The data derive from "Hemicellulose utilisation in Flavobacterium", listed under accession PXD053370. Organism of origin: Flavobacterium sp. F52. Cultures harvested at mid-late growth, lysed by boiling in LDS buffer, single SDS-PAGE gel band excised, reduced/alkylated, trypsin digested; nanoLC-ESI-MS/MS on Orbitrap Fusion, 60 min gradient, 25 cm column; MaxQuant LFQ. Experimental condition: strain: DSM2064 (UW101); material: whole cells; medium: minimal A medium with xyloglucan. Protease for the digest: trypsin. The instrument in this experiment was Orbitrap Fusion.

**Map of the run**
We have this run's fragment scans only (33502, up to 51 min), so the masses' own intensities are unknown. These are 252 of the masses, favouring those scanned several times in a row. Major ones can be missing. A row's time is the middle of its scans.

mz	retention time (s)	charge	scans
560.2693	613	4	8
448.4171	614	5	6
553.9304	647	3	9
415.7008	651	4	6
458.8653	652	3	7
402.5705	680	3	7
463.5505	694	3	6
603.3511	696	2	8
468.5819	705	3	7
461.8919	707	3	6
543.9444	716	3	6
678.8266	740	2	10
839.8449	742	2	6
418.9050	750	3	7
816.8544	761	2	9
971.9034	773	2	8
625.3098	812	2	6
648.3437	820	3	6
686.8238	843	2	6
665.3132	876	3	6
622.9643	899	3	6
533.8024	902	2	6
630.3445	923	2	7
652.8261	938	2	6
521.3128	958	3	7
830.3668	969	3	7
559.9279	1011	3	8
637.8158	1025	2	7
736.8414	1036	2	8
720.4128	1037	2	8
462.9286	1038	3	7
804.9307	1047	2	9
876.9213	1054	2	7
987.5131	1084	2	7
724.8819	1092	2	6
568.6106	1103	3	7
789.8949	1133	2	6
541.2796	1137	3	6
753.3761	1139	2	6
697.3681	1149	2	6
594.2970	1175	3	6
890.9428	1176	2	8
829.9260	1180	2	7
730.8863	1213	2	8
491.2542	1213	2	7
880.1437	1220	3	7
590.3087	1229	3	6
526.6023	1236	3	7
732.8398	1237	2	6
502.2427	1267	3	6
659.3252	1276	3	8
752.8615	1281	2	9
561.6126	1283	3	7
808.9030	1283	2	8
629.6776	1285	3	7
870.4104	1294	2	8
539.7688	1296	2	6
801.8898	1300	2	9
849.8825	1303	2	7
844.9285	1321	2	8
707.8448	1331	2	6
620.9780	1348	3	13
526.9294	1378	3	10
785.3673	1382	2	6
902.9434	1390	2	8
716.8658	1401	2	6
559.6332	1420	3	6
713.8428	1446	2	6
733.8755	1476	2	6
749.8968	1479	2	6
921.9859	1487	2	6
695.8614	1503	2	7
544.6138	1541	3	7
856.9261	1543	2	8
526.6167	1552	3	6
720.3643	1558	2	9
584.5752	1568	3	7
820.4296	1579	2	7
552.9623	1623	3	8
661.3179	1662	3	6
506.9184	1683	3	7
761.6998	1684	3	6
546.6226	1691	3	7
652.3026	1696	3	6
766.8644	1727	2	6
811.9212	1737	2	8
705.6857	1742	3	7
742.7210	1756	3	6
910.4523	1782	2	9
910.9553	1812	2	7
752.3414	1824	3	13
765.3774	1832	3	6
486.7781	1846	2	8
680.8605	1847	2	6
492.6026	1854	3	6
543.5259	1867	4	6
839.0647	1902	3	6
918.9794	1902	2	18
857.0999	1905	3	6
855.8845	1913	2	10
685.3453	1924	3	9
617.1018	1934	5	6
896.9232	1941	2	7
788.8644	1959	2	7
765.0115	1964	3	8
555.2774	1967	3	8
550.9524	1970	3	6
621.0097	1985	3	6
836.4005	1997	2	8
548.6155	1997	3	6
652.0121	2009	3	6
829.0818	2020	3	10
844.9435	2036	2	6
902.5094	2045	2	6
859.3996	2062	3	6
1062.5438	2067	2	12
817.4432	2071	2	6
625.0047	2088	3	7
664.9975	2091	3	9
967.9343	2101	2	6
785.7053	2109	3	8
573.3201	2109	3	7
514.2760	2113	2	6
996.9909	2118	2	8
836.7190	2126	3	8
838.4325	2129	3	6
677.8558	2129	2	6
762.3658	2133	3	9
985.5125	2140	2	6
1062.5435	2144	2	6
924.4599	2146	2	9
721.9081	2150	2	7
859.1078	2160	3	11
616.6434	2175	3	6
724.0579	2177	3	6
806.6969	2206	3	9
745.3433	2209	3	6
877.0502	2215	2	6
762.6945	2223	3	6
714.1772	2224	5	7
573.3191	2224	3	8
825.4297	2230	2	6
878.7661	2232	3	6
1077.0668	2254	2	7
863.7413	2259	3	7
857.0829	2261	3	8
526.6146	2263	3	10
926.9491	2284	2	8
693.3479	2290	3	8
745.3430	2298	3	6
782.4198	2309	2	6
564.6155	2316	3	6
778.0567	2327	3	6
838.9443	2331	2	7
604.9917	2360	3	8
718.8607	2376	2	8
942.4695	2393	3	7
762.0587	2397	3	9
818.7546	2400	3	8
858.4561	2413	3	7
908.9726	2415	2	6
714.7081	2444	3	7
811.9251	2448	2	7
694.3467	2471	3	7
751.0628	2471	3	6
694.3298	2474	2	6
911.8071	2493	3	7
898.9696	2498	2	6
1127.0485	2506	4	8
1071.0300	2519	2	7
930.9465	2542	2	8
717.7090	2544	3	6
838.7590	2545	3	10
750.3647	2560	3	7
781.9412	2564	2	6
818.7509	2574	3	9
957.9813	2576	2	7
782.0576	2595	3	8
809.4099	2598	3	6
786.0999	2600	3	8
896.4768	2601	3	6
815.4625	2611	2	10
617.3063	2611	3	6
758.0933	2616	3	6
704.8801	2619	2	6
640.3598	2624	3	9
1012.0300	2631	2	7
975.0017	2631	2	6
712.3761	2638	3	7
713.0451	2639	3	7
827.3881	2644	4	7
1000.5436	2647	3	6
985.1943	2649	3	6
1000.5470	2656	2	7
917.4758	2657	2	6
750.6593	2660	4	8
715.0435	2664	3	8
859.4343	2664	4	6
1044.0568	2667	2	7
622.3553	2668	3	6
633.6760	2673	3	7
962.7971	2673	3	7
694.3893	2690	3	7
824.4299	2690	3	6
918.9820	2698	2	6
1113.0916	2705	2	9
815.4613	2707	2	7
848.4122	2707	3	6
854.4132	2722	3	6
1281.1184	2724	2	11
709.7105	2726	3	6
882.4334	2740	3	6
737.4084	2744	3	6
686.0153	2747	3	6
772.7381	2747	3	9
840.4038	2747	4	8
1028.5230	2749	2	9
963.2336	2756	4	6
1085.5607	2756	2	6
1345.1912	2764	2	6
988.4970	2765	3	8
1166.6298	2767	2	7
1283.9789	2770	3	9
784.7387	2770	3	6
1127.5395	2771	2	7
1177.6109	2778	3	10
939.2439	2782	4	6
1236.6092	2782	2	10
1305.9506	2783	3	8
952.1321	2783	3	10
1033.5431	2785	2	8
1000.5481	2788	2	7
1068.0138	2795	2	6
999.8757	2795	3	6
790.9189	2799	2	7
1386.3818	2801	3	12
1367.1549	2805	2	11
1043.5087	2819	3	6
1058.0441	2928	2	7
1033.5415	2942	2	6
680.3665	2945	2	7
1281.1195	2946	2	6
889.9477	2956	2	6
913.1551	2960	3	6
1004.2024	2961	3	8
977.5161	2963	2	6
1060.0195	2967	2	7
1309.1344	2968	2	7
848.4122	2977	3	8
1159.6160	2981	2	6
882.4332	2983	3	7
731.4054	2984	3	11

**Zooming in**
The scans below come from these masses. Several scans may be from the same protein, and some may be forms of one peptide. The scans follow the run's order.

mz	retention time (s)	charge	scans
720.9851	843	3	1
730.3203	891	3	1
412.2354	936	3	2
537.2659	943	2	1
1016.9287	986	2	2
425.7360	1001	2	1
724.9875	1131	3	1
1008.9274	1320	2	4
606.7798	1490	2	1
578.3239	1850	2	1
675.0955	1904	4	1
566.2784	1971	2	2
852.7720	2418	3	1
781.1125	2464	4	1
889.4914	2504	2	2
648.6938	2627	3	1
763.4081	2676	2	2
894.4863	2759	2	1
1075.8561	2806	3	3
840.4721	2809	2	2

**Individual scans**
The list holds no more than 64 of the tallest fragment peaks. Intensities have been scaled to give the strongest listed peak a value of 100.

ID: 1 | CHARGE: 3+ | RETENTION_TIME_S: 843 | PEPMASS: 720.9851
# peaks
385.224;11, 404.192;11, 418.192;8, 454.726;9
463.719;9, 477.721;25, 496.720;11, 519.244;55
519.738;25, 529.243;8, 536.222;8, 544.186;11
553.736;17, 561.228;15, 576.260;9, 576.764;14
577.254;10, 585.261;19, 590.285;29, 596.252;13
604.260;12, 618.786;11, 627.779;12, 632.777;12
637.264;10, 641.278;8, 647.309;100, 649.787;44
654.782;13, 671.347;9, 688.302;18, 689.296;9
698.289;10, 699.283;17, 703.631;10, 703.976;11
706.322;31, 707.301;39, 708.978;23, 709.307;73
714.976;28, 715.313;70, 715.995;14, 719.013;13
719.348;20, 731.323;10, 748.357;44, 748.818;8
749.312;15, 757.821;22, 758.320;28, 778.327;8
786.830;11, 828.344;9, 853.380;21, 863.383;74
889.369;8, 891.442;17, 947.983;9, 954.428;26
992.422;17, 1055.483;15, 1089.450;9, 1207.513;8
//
Proposed peptides:
#1 KNAASM[+15.9949]SFTTNEDTGANETR 99%
From: TonB-dependent Receptor Plug Domain (SAMN02927916_3797, A0ABY0M0I7, Flavobacterium anhuiense)
Ion assignments:
385.224,b4
418.192,b8-H2O^2
477.721,b9^2
496.720,y9^2
519.244,y4
519.738,b10-NH3^2
553.736,y10^2
576.260,b11-H2O^2
585.261,b11^2
590.285,y5
604.260,y11^2
641.278,b12-NH3^2
647.309,y6
649.787,b12^2
654.782,y12^2
688.302,b7-H2O
689.296,b7-NH3
698.289,b13-H2O^2
706.322,b7
707.301,b13^2
714.976,p-H2O^3
715.313,p-NH3^3
731.323,y7-NH3
748.357,y7
748.818,b14-H2O^2
749.312,b14-NH3^2
757.821,b14^2
758.320,b14^2+i
853.380,b8
863.383,y8
954.428,b9
992.422,y9
1055.483,b10
1089.450,y10-NH3
1207.513,y11

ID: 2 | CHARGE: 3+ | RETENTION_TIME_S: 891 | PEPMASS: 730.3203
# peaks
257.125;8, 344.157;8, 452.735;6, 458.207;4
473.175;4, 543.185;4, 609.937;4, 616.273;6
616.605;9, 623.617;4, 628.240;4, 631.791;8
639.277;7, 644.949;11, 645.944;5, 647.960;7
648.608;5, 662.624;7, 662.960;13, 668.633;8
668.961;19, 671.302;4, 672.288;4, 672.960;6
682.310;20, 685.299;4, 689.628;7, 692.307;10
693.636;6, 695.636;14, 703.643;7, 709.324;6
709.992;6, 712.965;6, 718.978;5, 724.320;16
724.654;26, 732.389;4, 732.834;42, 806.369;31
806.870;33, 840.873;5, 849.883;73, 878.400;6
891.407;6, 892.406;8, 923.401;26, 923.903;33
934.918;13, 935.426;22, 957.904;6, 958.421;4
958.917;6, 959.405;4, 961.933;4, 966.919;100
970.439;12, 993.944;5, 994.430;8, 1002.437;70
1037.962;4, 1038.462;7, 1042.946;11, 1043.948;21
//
Proposed peptides:
#1 NAASM[+15.9949]SFTTNEDTGANETRR 99%
From: TonB-dependent Receptor Plug Domain (SAMN02927916_3797, A0ABY0M0I7, Flavobacterium anhuiense)
Ion assignments:
257.125,b3
344.157,b4
452.735,y8^2
473.175,b5-H2O
631.791,y11^2
644.949,y17^3
682.310,y12^2
692.307,y19^3
724.320,p-H2O^3
724.654,p-NH3^3
732.834,y13^2
806.369,y14^2
806.870,y14^2+i
840.873,y15-H2O^2
849.883,y15^2
891.407,y16-CH4SO^2
923.401,y16^2
923.903,y16^2+i
934.918,y17-CH4SO^2
935.426,y17-CH4SO^2+i
957.904,y17-H2O^2
958.421,y17-NH3^2
958.917,y17-NH3^2+i
966.919,y17^2
970.439,y18-CH4SO^2
1002.437,y18^2
1037.962,y19^2
1038.462,y19^2+i

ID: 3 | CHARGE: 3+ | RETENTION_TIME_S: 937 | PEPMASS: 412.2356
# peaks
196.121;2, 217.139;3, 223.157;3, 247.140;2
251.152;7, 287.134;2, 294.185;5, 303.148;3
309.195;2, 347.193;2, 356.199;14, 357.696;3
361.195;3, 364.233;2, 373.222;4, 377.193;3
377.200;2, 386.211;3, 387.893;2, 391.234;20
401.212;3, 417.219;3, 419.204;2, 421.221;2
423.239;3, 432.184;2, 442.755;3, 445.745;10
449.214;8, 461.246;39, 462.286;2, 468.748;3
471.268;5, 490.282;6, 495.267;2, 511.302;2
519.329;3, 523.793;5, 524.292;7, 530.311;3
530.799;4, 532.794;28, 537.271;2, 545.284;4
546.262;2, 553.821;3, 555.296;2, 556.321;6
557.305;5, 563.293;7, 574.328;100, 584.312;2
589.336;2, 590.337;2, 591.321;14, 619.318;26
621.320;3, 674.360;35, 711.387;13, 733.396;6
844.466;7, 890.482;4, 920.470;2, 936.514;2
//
Proposed peptides:
#1 GIYREPKPFK 99%
From: SprD (NU08_2865, A0A444VWN6, Flavobacterium anhuiense)
Ion assignments:
196.121,y3^2
294.185,y2
373.222,y6^2
391.234,y3
442.755,y7-NH3^2
449.214,int(YRE)
462.286,a4
471.268,b8^2
490.282,b4
511.302,int(REPK)
519.329,y4
523.793,y8-H2O^2
524.292,y8-NH3^2
532.794,y8^2
589.336,y9^2
591.321,a5
619.318,b5
844.466,b7

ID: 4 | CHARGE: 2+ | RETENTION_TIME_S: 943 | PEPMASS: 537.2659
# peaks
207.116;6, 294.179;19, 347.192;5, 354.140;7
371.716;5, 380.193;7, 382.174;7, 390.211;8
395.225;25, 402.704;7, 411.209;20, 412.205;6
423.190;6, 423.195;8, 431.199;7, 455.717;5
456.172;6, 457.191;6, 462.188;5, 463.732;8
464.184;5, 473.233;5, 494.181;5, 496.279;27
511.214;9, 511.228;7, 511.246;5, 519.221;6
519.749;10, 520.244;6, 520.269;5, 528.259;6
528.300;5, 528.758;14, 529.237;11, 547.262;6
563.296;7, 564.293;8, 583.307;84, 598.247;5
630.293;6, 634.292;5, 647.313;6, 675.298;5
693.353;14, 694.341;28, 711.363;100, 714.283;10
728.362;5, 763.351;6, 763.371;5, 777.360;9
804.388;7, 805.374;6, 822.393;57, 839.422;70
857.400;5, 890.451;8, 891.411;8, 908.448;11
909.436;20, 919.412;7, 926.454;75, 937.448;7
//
Proposed peptides:
#1 FSQQSTTFK 99%
Ion assignments:
207.116,a2
294.179,y2
395.225,y3
411.209,y7-H2O^2
463.732,y8^2
496.279,y4
528.259,p-H2O^2
528.758,p-NH3^2
583.307,y5
693.353,y6-H2O
694.341,y6-NH3
711.363,y6
822.393,y7-NH3
839.422,y7
908.448,y8-H2O
909.436,y8-NH3
926.454,y8

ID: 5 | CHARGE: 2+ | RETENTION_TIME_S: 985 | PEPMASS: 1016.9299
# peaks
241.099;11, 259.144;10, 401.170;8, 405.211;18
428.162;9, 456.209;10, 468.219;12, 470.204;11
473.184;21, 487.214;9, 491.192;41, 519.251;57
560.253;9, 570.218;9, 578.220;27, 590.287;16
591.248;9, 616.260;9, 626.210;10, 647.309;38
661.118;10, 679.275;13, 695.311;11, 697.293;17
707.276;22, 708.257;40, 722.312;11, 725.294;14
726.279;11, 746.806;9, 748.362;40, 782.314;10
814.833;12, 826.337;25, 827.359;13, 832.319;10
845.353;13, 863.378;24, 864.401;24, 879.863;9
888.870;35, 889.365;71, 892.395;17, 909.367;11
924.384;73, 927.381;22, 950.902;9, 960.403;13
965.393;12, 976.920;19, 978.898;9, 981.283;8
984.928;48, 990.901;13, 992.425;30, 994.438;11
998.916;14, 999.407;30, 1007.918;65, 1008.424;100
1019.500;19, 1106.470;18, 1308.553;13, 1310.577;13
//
Against scan 1, the neutral mass is about 128.09 Da lighter. Recurring here: that scan's y4, y5, y6, y7, y8 and y9. Shifted by that mass: that scan's b7 to 578.220 (b6 here), b8 to 725.294 (b7 here), b9 to 826.337 (b8 here), b10 to 927.381 (b9 here).
Proposed peptides:
#1 NAASM[+15.9949]SFTTNEDTGANETR 99%
From: TonB-dependent Receptor Plug Domain (SAMN02927916_3797, A0ABY0M0I7, Flavobacterium anhuiense)
Ion assignments:
259.144,y2-NH3
405.211,y3
473.184,b5-H2O
491.192,b5
519.251,y4
578.220,b6
590.287,y5
647.309,y6
697.293,a7
707.276,b7-H2O
708.257,b7-NH3
725.294,b7
748.362,y7
826.337,b8
845.353,y15^2
863.378,y8
879.863,y16-H2O^2
888.870,y16^2
889.365,y16^2+i
909.367,b9-H2O
924.384,y17^2
927.381,b9
950.902,y18-H2O^2
984.928,p-CH4SO^2
992.425,y9
1007.918,p-H2O^2
1008.424,p-NH3^2
1106.470,y10
1308.553,y12

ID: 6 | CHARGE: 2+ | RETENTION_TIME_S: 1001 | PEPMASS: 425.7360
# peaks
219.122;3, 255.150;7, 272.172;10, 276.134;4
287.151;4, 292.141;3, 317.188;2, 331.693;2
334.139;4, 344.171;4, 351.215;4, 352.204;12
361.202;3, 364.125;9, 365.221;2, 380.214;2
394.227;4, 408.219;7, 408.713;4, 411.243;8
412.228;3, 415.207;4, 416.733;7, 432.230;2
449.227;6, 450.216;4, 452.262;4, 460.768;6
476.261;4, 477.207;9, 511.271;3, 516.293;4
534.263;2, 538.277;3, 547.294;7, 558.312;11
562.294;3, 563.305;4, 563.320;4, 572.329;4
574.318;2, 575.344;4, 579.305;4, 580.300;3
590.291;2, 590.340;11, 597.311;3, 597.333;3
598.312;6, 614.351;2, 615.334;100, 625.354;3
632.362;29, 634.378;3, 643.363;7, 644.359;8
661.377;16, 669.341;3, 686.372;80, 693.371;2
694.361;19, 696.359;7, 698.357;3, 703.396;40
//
Proposed peptides:
#1 FAGFRPR 98%
From: AsmA protein (SAMN02927916_0382, A0ABY0L7J3, Flavobacterium anhuiense)
Ion assignments:
255.150,y2-NH3
272.172,y2
276.134,b3
352.204,y6^2
411.243,y3-NH3
416.733,p-H2O^2
558.312,y4-NH3
575.344,y4
579.305,b5
615.334,y5-NH3
632.362,y5
686.372,y6-NH3
703.396,y6

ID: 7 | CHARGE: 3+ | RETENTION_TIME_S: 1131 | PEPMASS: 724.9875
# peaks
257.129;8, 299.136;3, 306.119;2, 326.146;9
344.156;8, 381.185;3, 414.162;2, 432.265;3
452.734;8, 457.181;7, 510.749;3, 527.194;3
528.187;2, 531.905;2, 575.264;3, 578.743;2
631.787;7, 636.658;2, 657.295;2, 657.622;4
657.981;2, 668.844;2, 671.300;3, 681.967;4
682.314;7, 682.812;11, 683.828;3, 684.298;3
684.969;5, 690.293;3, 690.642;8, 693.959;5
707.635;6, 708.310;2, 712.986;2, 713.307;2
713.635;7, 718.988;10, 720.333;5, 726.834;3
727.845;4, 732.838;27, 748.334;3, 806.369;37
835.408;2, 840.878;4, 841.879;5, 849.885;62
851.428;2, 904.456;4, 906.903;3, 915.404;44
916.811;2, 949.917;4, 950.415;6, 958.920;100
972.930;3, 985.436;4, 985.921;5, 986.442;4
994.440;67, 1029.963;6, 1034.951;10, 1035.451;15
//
Relative to scan 2, this peptide measures about 16.00 Da lighter. Recurring here: scan 2's b4, y8^2, y11^2, y12^2, y13^2, y14^2 and y15^2. Moved by the same mass, divided by the ion's charge: that scan's y16^2 to 915.404, y17^2 to 958.920, y18^2 to 994.440, y19^2 to 1029.963.
Proposed peptides:
#1 NAASMSFTTNEDTGANETRR 99%
From: TonB-dependent Receptor Plug Domain (SAMN02927916_3797, A0ABY0M0I7, Flavobacterium anhuiense)
Ion assignments:
326.146,b4-H2O
344.156,b4
432.265,y3
452.734,y8^2
457.181,b5-H2O
631.787,y11^2
682.314,y12^2
682.812,y12^2+i
718.988,p-H2O^3
732.838,y13^2
806.369,y14^2
840.878,y15-H2O^2
849.885,y15^2
904.456,y8
906.903,y16-NH3^2
915.404,y16^2
949.917,y17-H2O^2
950.415,y17-NH3^2
958.920,y17^2
985.436,y18-H2O^2
985.921,y18-NH3^2
994.440,y18^2
1029.963,y19^2

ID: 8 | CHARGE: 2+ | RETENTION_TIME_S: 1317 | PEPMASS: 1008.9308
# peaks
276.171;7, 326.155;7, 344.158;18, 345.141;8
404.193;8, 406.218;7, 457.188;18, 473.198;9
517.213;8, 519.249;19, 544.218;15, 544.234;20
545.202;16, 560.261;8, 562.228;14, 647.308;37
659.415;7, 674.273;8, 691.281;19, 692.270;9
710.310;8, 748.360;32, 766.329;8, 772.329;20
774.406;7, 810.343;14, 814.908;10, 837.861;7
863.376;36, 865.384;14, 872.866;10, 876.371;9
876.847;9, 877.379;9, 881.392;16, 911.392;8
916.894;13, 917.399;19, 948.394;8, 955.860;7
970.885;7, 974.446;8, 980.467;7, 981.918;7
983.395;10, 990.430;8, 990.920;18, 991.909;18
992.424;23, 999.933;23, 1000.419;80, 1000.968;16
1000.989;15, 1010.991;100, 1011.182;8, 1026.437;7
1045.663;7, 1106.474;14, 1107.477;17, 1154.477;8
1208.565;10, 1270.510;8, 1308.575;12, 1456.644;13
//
Compared with scan 5, this peptide measures about 16.00 Da lighter. The peaks in common include scan 5's y4, y6, y7, y8, y9, y10 and y12. Shifted by that mass: scan 5's b6 to 562.228, b8 to 810.343, b9 to 911.392.
Proposed peptides:
#1 NAASMSFTTNEDTGANETR 99%
From: TonB-dependent Receptor Plug Domain (SAMN02927916_3797, A0ABY0M0I7, Flavobacterium anhuiense)
Ion assignments:
276.171,y2
344.158,b4
345.141,int(TNE)
457.188,b5-H2O
519.249,y4
544.218,b6-H2O
545.202,b6-NH3
562.228,b6
647.308,y6
691.281,b7-H2O
692.270,b7-NH3
748.360,y7
810.343,b8
863.376,y8
911.392,b9
992.424,y9
999.933,p-H2O^2
1000.419,p-NH3^2
1106.474,y10
1107.477,y10+i
1154.477,b11
1308.575,y12

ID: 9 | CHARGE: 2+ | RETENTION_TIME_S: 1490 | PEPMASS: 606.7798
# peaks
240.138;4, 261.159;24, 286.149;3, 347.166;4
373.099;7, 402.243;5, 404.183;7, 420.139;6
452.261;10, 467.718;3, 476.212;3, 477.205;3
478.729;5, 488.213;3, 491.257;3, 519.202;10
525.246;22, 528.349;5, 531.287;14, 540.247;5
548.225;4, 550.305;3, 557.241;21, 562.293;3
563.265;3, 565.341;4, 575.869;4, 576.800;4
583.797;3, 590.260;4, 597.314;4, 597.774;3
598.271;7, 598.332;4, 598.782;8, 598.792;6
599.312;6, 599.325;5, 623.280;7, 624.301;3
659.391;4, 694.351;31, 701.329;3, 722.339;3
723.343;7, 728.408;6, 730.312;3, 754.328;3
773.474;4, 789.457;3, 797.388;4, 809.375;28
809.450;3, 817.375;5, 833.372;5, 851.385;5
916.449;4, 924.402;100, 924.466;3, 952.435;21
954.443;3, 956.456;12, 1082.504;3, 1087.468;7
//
Proposed peptides:
#1 YPTEVFEGDR 99%
Ion assignments:
347.166,y3
467.718,y8-H2O^2
476.212,y4
525.246,y9^2
597.774,p-H2O^2
598.271,p-NH3^2
623.280,y5
722.339,y6
833.372,y7-H2O
851.385,y7
952.435,y8

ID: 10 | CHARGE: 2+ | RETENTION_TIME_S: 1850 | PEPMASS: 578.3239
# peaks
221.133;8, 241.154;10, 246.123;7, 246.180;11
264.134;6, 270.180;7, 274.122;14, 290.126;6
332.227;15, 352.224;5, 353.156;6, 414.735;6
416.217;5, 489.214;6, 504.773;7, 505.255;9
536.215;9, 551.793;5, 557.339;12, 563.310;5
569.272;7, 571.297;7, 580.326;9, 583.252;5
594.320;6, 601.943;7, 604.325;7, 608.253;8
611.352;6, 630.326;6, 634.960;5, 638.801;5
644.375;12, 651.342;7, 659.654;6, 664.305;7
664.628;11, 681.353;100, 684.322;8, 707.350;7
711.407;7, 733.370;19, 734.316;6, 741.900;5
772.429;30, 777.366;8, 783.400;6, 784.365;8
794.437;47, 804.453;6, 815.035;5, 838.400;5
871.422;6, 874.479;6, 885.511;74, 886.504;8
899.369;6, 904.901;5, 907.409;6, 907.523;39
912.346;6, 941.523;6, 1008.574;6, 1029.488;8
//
Proposed peptides:
#1 FTIISFDGKK 99%
Ion assignments:
332.227,y3
594.320,y5
681.353,y6
794.437,y7
907.523,y8
1008.574,y9

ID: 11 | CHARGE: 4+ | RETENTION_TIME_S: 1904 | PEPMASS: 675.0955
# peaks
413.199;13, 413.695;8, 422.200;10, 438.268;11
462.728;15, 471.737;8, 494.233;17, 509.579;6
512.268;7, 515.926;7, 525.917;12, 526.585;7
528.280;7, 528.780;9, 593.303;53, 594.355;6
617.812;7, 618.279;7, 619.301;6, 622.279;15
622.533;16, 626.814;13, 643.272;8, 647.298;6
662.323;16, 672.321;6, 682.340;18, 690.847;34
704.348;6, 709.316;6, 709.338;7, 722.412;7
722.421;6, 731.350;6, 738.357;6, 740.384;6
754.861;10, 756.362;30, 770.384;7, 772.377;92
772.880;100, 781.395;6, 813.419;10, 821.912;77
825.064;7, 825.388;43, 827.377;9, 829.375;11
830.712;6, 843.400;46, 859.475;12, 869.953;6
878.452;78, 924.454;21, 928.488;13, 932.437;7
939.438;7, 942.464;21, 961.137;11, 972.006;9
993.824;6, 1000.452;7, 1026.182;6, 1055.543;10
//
Proposed peptides:
#1 LHDAGVYSVLVYQETYHQGVYKK 99%
Ion assignments:
413.199,b8-H2O^2
422.200,b8^2
438.268,y3
462.728,b9-H2O^2
471.737,b9^2
494.233,b5
528.280,b10^2
593.303,b6
594.355,y5
617.812,y10-H2O^2
626.814,y10^2
682.340,y11-NH3^2
690.847,y11^2
722.421,y6
738.357,b7-H2O
756.362,b7
772.377,y12^2
772.880,y12^2+i
821.912,y13^2
825.388,b8-H2O
843.400,b8
859.475,y7
878.452,y14^2
924.454,b9-H2O
942.464,b9
1055.543,b10

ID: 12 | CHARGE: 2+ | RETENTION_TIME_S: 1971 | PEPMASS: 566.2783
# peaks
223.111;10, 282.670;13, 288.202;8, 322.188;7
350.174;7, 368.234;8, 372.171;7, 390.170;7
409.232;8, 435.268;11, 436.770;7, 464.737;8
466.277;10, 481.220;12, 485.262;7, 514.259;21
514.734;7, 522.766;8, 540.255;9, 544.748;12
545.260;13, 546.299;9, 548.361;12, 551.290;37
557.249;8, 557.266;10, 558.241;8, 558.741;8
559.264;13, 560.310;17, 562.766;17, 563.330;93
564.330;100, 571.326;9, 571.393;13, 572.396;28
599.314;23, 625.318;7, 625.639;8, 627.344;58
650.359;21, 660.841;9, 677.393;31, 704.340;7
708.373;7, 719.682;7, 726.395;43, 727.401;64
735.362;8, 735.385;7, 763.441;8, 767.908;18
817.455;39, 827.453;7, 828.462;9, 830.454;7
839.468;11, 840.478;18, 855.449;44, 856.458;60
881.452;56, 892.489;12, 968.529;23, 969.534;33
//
Proposed peptides:
#1 SYGM[+15.9949]ELLFR 90%
From: TonB-dependent Receptor Plug Domain (SAMN02927916_3797, A0ABY0M0I7, Flavobacterium anhuiense)
Ion assignments:
223.111,a2
322.188,y2
435.268,y3
514.259,y8-NH3^2
522.766,y8^2
548.361,y4
557.266,p-H2O^2
677.393,y5
817.455,y7-CH4SO
881.452,y7
Probably co-isolated: ERLDLVELYPYKR, charge 3, m/z 565.31; its peaks: y3 466.277, y4 563.330, b5 627.344, y5 726.395

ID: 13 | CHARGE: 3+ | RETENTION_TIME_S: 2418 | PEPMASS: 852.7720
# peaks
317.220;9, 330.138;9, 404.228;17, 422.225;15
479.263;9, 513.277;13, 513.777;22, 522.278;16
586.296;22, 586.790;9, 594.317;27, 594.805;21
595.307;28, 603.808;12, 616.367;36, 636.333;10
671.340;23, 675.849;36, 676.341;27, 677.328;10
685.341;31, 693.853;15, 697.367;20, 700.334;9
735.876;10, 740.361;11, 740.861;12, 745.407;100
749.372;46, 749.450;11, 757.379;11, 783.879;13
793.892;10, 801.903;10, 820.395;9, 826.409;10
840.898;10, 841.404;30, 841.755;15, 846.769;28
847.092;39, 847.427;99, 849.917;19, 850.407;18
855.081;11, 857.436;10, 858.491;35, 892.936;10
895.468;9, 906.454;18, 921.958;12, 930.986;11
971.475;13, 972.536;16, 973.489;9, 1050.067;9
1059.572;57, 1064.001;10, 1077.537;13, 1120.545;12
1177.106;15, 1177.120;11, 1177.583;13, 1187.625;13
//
Proposed peptides:
#1 QKFPNVELSYYQSNIEGELIGK 99%
Ion assignments:
317.220,y3
330.138,int(QSN)
404.228,b3
422.225,b7^2
513.277,b9-H2O^2
522.278,b9^2
594.317,y11^2
594.805,b10-H2O^2
595.307,b10-H2O^2+i
603.808,b10^2
616.367,y6
675.849,y12^2
676.341,b11-H2O^2
685.341,b11^2
697.367,b6-NH3
740.361,b12-H2O^2
740.861,b12-NH3^2
745.407,y7
749.372,b12^2
757.379,y13^2
783.879,b13-H2O^2
826.409,b7-NH3
840.898,b14-H2O^2
841.404,b14-NH3^2
846.769,p-H2O^3
847.092,p-NH3^3
847.427,p-NH3^3+i
849.917,b14^2
857.436,y15^2
858.491,y8
906.454,b15^2
921.958,y16^2
972.536,y9
1059.572,y10
1064.001,b18^2
1120.545,b19^2
1187.625,y11

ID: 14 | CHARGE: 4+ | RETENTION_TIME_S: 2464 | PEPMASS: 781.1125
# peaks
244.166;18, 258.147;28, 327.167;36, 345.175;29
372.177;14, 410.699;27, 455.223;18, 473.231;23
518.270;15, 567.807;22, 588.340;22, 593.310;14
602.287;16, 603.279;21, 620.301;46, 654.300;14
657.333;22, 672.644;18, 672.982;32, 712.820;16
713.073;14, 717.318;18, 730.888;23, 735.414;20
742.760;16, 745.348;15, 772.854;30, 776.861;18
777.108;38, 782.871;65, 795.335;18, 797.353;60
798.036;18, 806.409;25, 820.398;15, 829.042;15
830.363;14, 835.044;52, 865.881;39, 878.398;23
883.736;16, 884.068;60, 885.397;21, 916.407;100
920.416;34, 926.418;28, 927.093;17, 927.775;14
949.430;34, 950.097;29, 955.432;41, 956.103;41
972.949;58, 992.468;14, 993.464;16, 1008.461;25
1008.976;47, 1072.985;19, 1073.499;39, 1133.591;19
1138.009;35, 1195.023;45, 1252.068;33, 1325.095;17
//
Proposed peptides:
#1 SGLSQFLDEEALTADHDTLEEYHFEPK 99%
Ion assignments:
244.166,y2
258.147,b3
327.167,b4-H2O
345.175,b4
372.177,int(LEE)
410.699,y6^2
455.223,b5-H2O
473.231,b5
602.287,b6-H2O
603.279,b6-NH3
620.301,b6
657.333,y5
672.644,y17^3
672.982,y17^3+i
772.854,y12^2
776.861,p-NH3^4
777.108,p-NH3^4+i
820.398,y6
830.363,y13^2
865.881,y14^2
883.736,y22^3
916.407,y15^2
926.418,y23^3
949.430,y7
955.432,y24^3
972.949,y16^2
1008.461,y17^2
1072.985,y18^2
1195.023,y20^2
1325.095,y22^2

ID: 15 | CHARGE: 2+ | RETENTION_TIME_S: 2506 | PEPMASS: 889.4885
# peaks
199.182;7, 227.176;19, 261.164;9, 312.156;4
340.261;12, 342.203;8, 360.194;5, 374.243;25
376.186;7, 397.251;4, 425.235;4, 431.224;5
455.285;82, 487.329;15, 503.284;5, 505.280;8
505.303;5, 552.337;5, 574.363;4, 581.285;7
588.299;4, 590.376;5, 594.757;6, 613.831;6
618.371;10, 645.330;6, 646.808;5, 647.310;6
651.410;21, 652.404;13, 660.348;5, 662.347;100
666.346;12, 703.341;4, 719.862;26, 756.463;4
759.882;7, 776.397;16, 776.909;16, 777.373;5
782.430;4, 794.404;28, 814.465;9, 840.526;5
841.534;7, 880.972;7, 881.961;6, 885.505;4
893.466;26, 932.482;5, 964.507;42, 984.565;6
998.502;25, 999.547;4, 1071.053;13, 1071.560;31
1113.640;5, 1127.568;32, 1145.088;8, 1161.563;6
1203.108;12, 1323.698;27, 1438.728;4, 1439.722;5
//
Proposed peptides:
#1 LILDPVYAVQYEAGVK 99%
Ion assignments:
199.182,a2
227.176,b2
312.156,int(DPV)
340.261,b3
342.203,int(ILD)
360.194,int(PVY)
374.243,y4
425.235,int(LDPV)
455.285,b4
503.284,y5
552.337,b5
613.831,y11^2
651.410,b6
662.347,y12^2
666.346,y6
719.862,y13^2
776.397,y14^2
777.373,y7-NH3
794.404,y7
814.465,b7
880.972,p-NH3^2
885.505,b8
893.466,y8
964.507,y9
984.565,b9
1127.568,y10
1323.698,y12
1438.728,y13
1439.722,y13+i

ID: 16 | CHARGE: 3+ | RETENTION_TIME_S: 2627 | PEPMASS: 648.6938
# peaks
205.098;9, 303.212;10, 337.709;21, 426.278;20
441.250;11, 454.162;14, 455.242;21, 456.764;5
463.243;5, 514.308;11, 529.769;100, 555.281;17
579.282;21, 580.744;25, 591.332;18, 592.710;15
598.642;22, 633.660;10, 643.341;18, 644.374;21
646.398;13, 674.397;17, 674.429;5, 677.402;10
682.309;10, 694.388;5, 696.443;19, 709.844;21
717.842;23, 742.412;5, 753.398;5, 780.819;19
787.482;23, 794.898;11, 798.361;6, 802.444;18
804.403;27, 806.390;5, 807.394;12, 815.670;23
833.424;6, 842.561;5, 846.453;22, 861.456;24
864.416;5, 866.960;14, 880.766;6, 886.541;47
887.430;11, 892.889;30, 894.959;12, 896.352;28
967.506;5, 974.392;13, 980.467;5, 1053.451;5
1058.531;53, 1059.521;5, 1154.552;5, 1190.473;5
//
Proposed peptides:
#1 RLSIFGIVPGVSYNFKF 90%
From: TonB-dependent Receptor Plug Domain (SAMN02927916_3797, A0ABY0M0I7, Flavobacterium anhuiense)
Ion assignments:
441.250,y3
529.769,y9^2
674.397,b6
787.482,b7
886.541,b8
887.430,y7-NH3
1058.531,y9

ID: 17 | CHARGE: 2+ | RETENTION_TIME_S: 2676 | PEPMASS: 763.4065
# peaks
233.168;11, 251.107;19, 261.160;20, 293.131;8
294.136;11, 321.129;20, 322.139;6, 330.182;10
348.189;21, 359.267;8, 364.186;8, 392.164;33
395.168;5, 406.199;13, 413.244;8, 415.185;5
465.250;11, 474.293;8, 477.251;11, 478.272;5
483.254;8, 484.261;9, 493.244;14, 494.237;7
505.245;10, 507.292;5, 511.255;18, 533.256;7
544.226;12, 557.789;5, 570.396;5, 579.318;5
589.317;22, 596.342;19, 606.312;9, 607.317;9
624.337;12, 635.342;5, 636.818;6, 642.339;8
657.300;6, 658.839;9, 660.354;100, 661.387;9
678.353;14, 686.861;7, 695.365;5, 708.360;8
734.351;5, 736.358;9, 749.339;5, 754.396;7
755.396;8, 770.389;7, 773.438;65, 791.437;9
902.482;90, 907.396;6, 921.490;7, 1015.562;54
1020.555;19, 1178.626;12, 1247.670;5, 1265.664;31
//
Proposed peptides:
#1 FLSYLELADDLVK 99%
Ion assignments:
233.168,a2
261.160,b2
330.182,b3-H2O
348.189,b3
359.267,y3
364.186,int(LSY)
406.199,int(YLE)
474.293,y4
493.244,b4-H2O
511.255,b4
589.317,y5
596.342,a5
624.337,b5
642.339,y6-H2O
660.354,y6
754.396,p-H2O^2
773.438,y7
902.482,y8
1015.562,y9
1178.626,y10
1265.664,y11

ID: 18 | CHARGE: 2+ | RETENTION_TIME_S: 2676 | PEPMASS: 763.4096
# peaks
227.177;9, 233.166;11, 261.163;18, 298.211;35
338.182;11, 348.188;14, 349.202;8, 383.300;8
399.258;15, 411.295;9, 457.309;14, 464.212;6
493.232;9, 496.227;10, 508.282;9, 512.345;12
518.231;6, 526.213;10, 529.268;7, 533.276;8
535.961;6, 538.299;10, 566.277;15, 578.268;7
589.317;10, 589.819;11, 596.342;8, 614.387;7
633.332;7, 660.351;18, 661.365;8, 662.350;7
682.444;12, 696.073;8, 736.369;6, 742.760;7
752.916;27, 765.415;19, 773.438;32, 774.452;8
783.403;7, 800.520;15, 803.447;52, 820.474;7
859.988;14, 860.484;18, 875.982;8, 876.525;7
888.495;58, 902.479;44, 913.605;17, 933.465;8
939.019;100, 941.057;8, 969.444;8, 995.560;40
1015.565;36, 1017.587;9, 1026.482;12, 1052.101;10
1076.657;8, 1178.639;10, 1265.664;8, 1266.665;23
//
The same precursor as scan 17 and at about the same time. The peaks in common include scan 17's b3, y5, y6, y7, y8, y9, y10 and y11.
Proposed peptides:
#1 FLSYLELADDLVK 99%
Ion assignments:
233.166,a2
261.163,b2
348.188,b3
508.282,y9^2
589.317,y5
589.819,y10^2
633.332,y11^2
660.351,y6
773.438,y7
902.479,y8
1015.565,y9
1178.639,y10
1265.664,y11

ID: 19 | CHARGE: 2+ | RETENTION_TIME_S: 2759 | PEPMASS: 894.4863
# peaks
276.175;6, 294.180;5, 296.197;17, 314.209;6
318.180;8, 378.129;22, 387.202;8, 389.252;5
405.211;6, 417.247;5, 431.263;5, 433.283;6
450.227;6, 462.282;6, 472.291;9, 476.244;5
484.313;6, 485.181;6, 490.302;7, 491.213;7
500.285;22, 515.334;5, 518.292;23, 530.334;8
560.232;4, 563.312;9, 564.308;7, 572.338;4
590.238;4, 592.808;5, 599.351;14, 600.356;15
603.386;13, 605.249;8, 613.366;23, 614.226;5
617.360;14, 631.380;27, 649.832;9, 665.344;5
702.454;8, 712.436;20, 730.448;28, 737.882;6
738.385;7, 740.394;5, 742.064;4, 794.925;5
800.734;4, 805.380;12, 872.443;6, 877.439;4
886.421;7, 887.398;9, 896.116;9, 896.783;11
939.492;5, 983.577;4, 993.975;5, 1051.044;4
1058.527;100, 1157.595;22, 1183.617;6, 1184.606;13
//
Compared with scan 16, this peptide measures about 156.10 Da lighter. Shared peaks include that scan's y9. Shifted by that mass: that scan's b6 to 518.292 (b5 here), b7 to 631.380 (b6 here), b8 to 730.448 (b7 here).
Proposed peptides:
#1 LSIFGIVPGVSYNFKF 90%
From: TonB-dependent Receptor Plug Domain (SAMN02927916_3797, A0ABY0M0I7, Flavobacterium anhuiense)
Ion assignments:
294.180,y2
296.197,b3-H2O
314.209,b3
318.180,int(IFG)
405.211,int(SIFG)
417.247,int(FGIV)
431.263,int(IFGI)
490.302,a5
500.285,b5-H2O
518.292,b5
603.386,a6
613.366,b6-H2O
631.380,b6
702.454,a7
712.436,b7-H2O
730.448,b7
737.882,y13^2
738.385,y13^2+i
805.380,y6
983.577,b10
1058.527,y9
1157.595,y10
Probably co-isolated: DFDINPFNYVLSTSR, charge 2, m/z 894.43; its peaks: b3 378.129, y4 450.227, b4 491.213, y5 563.312

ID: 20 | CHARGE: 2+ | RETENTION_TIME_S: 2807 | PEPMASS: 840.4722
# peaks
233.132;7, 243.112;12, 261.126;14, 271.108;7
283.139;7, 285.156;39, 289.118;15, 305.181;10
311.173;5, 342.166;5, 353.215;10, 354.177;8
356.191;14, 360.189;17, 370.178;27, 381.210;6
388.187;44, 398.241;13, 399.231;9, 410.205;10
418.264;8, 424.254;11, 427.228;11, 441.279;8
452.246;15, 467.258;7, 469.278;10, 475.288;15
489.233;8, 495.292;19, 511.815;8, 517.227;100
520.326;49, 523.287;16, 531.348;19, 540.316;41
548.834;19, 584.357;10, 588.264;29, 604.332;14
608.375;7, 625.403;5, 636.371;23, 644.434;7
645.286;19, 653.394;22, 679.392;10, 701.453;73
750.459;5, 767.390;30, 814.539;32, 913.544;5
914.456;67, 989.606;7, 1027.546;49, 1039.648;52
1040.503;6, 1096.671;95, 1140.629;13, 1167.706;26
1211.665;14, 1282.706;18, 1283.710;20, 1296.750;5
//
Proposed peptides:
#1 GNLIAAILFYENTLK 98%
Ion assignments:
285.156,b3
381.210,b4-NH3
398.241,b4
441.279,a5
452.246,b5-NH3
469.278,b5
475.288,y4
523.287,b6-NH3
540.316,b6
604.332,y5
625.403,a7
636.371,b7-NH3
653.394,b7
767.390,y6
913.544,b9
914.456,y7
1027.546,y8
1140.629,y9
1211.665,y10
1282.706,y11
1283.710,y11+i

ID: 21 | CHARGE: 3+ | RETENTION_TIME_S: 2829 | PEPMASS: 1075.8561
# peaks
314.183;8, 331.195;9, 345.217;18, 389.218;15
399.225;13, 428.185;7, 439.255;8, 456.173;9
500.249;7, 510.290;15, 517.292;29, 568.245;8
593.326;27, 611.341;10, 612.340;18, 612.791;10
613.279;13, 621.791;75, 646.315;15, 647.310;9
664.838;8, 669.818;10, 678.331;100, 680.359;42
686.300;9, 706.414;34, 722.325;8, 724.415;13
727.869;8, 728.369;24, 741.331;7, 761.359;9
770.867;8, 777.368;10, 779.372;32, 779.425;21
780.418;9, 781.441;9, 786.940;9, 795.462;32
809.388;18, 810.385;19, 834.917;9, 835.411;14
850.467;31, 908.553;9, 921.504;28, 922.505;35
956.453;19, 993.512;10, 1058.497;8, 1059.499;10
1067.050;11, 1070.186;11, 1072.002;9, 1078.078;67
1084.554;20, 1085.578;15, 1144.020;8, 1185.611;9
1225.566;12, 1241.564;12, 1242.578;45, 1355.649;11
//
Proposed peptides:
#1 QIFQEYFTNAIVDVQEDTYAAVYATTPK 99%
Ion assignments:
345.217,y3
389.218,b3
399.225,int(AIVD)
500.249,b4-NH3
517.292,y5
646.315,b5
680.359,y6
770.867,y14-NH3^2
779.372,y14^2
779.425,y7
809.388,b6
850.467,y8
921.504,y9
956.453,b7
1070.186,p-NH3^3
1084.554,y10
1185.611,y11
1225.566,b10-NH3
1242.578,b10
1355.649,b11

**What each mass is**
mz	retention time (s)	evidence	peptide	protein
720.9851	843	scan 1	KNAASM[+15.9949]SFTTNEDTGANETR	TonB-dependent Receptor Plug Domain (A0ABY0M0I7)
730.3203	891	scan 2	NAASM[+15.9949]SFTTNEDTGANETRR	TonB-dependent Receptor Plug Domain (A0ABY0M0I7)
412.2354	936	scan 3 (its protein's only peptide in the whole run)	GIYREPKPFK	SprD (A0A444VWN6) (rests on one peptide)
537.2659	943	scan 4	FSQQSTTFK	-
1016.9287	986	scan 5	NAASM[+15.9949]SFTTNEDTGANETR	TonB-dependent Receptor Plug Domain (A0ABY0M0I7)
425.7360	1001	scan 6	FAGFRPR	AsmA protein (A0ABY0L7J3)
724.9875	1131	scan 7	NAASMSFTTNEDTGANETRR	TonB-dependent Receptor Plug Domain (A0ABY0M0I7)
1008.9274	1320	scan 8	NAASMSFTTNEDTGANETR	TonB-dependent Receptor Plug Domain (A0ABY0M0I7)
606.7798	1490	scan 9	YPTEVFEGDR	-
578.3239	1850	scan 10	FTIISFDGKK	-
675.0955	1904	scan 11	LHDAGVYSVLVYQETYHQGVYKK	-
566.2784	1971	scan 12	SYGM[+15.9949]ELLFR	TonB-dependent Receptor Plug Domain (A0ABY0M0I7)
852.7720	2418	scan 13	QKFPNVELSYYQSNIEGELIGK	-
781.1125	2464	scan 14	SGLSQFLDEEALTADHDTLEEYHFEPK	-
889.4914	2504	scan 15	LILDPVYAVQYEAGVK	-
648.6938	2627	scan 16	RLSIFGIVPGVSYNFKF	TonB-dependent Receptor Plug Domain (A0ABY0M0I7)
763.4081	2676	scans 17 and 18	FLSYLELADDLVK	-
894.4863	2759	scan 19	LSIFGIVPGVSYNFKF	TonB-dependent Receptor Plug Domain (A0ABY0M0I7)
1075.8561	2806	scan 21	QIFQEYFTNAIVDVQEDTYAAVYATTPK	-
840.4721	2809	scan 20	GNLIAAILFYENTLK	-

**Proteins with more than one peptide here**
- Scans 1, 2, 5, 7, 8, 12, 16 and 19: 6 peptides of TonB-dependent Receptor Plug Domain (SAMN02927916_3797, A0ABY0M0I7, Flavobacterium anhuiense). These scans cover residues 693-701 and 836-872 of its 872 residues.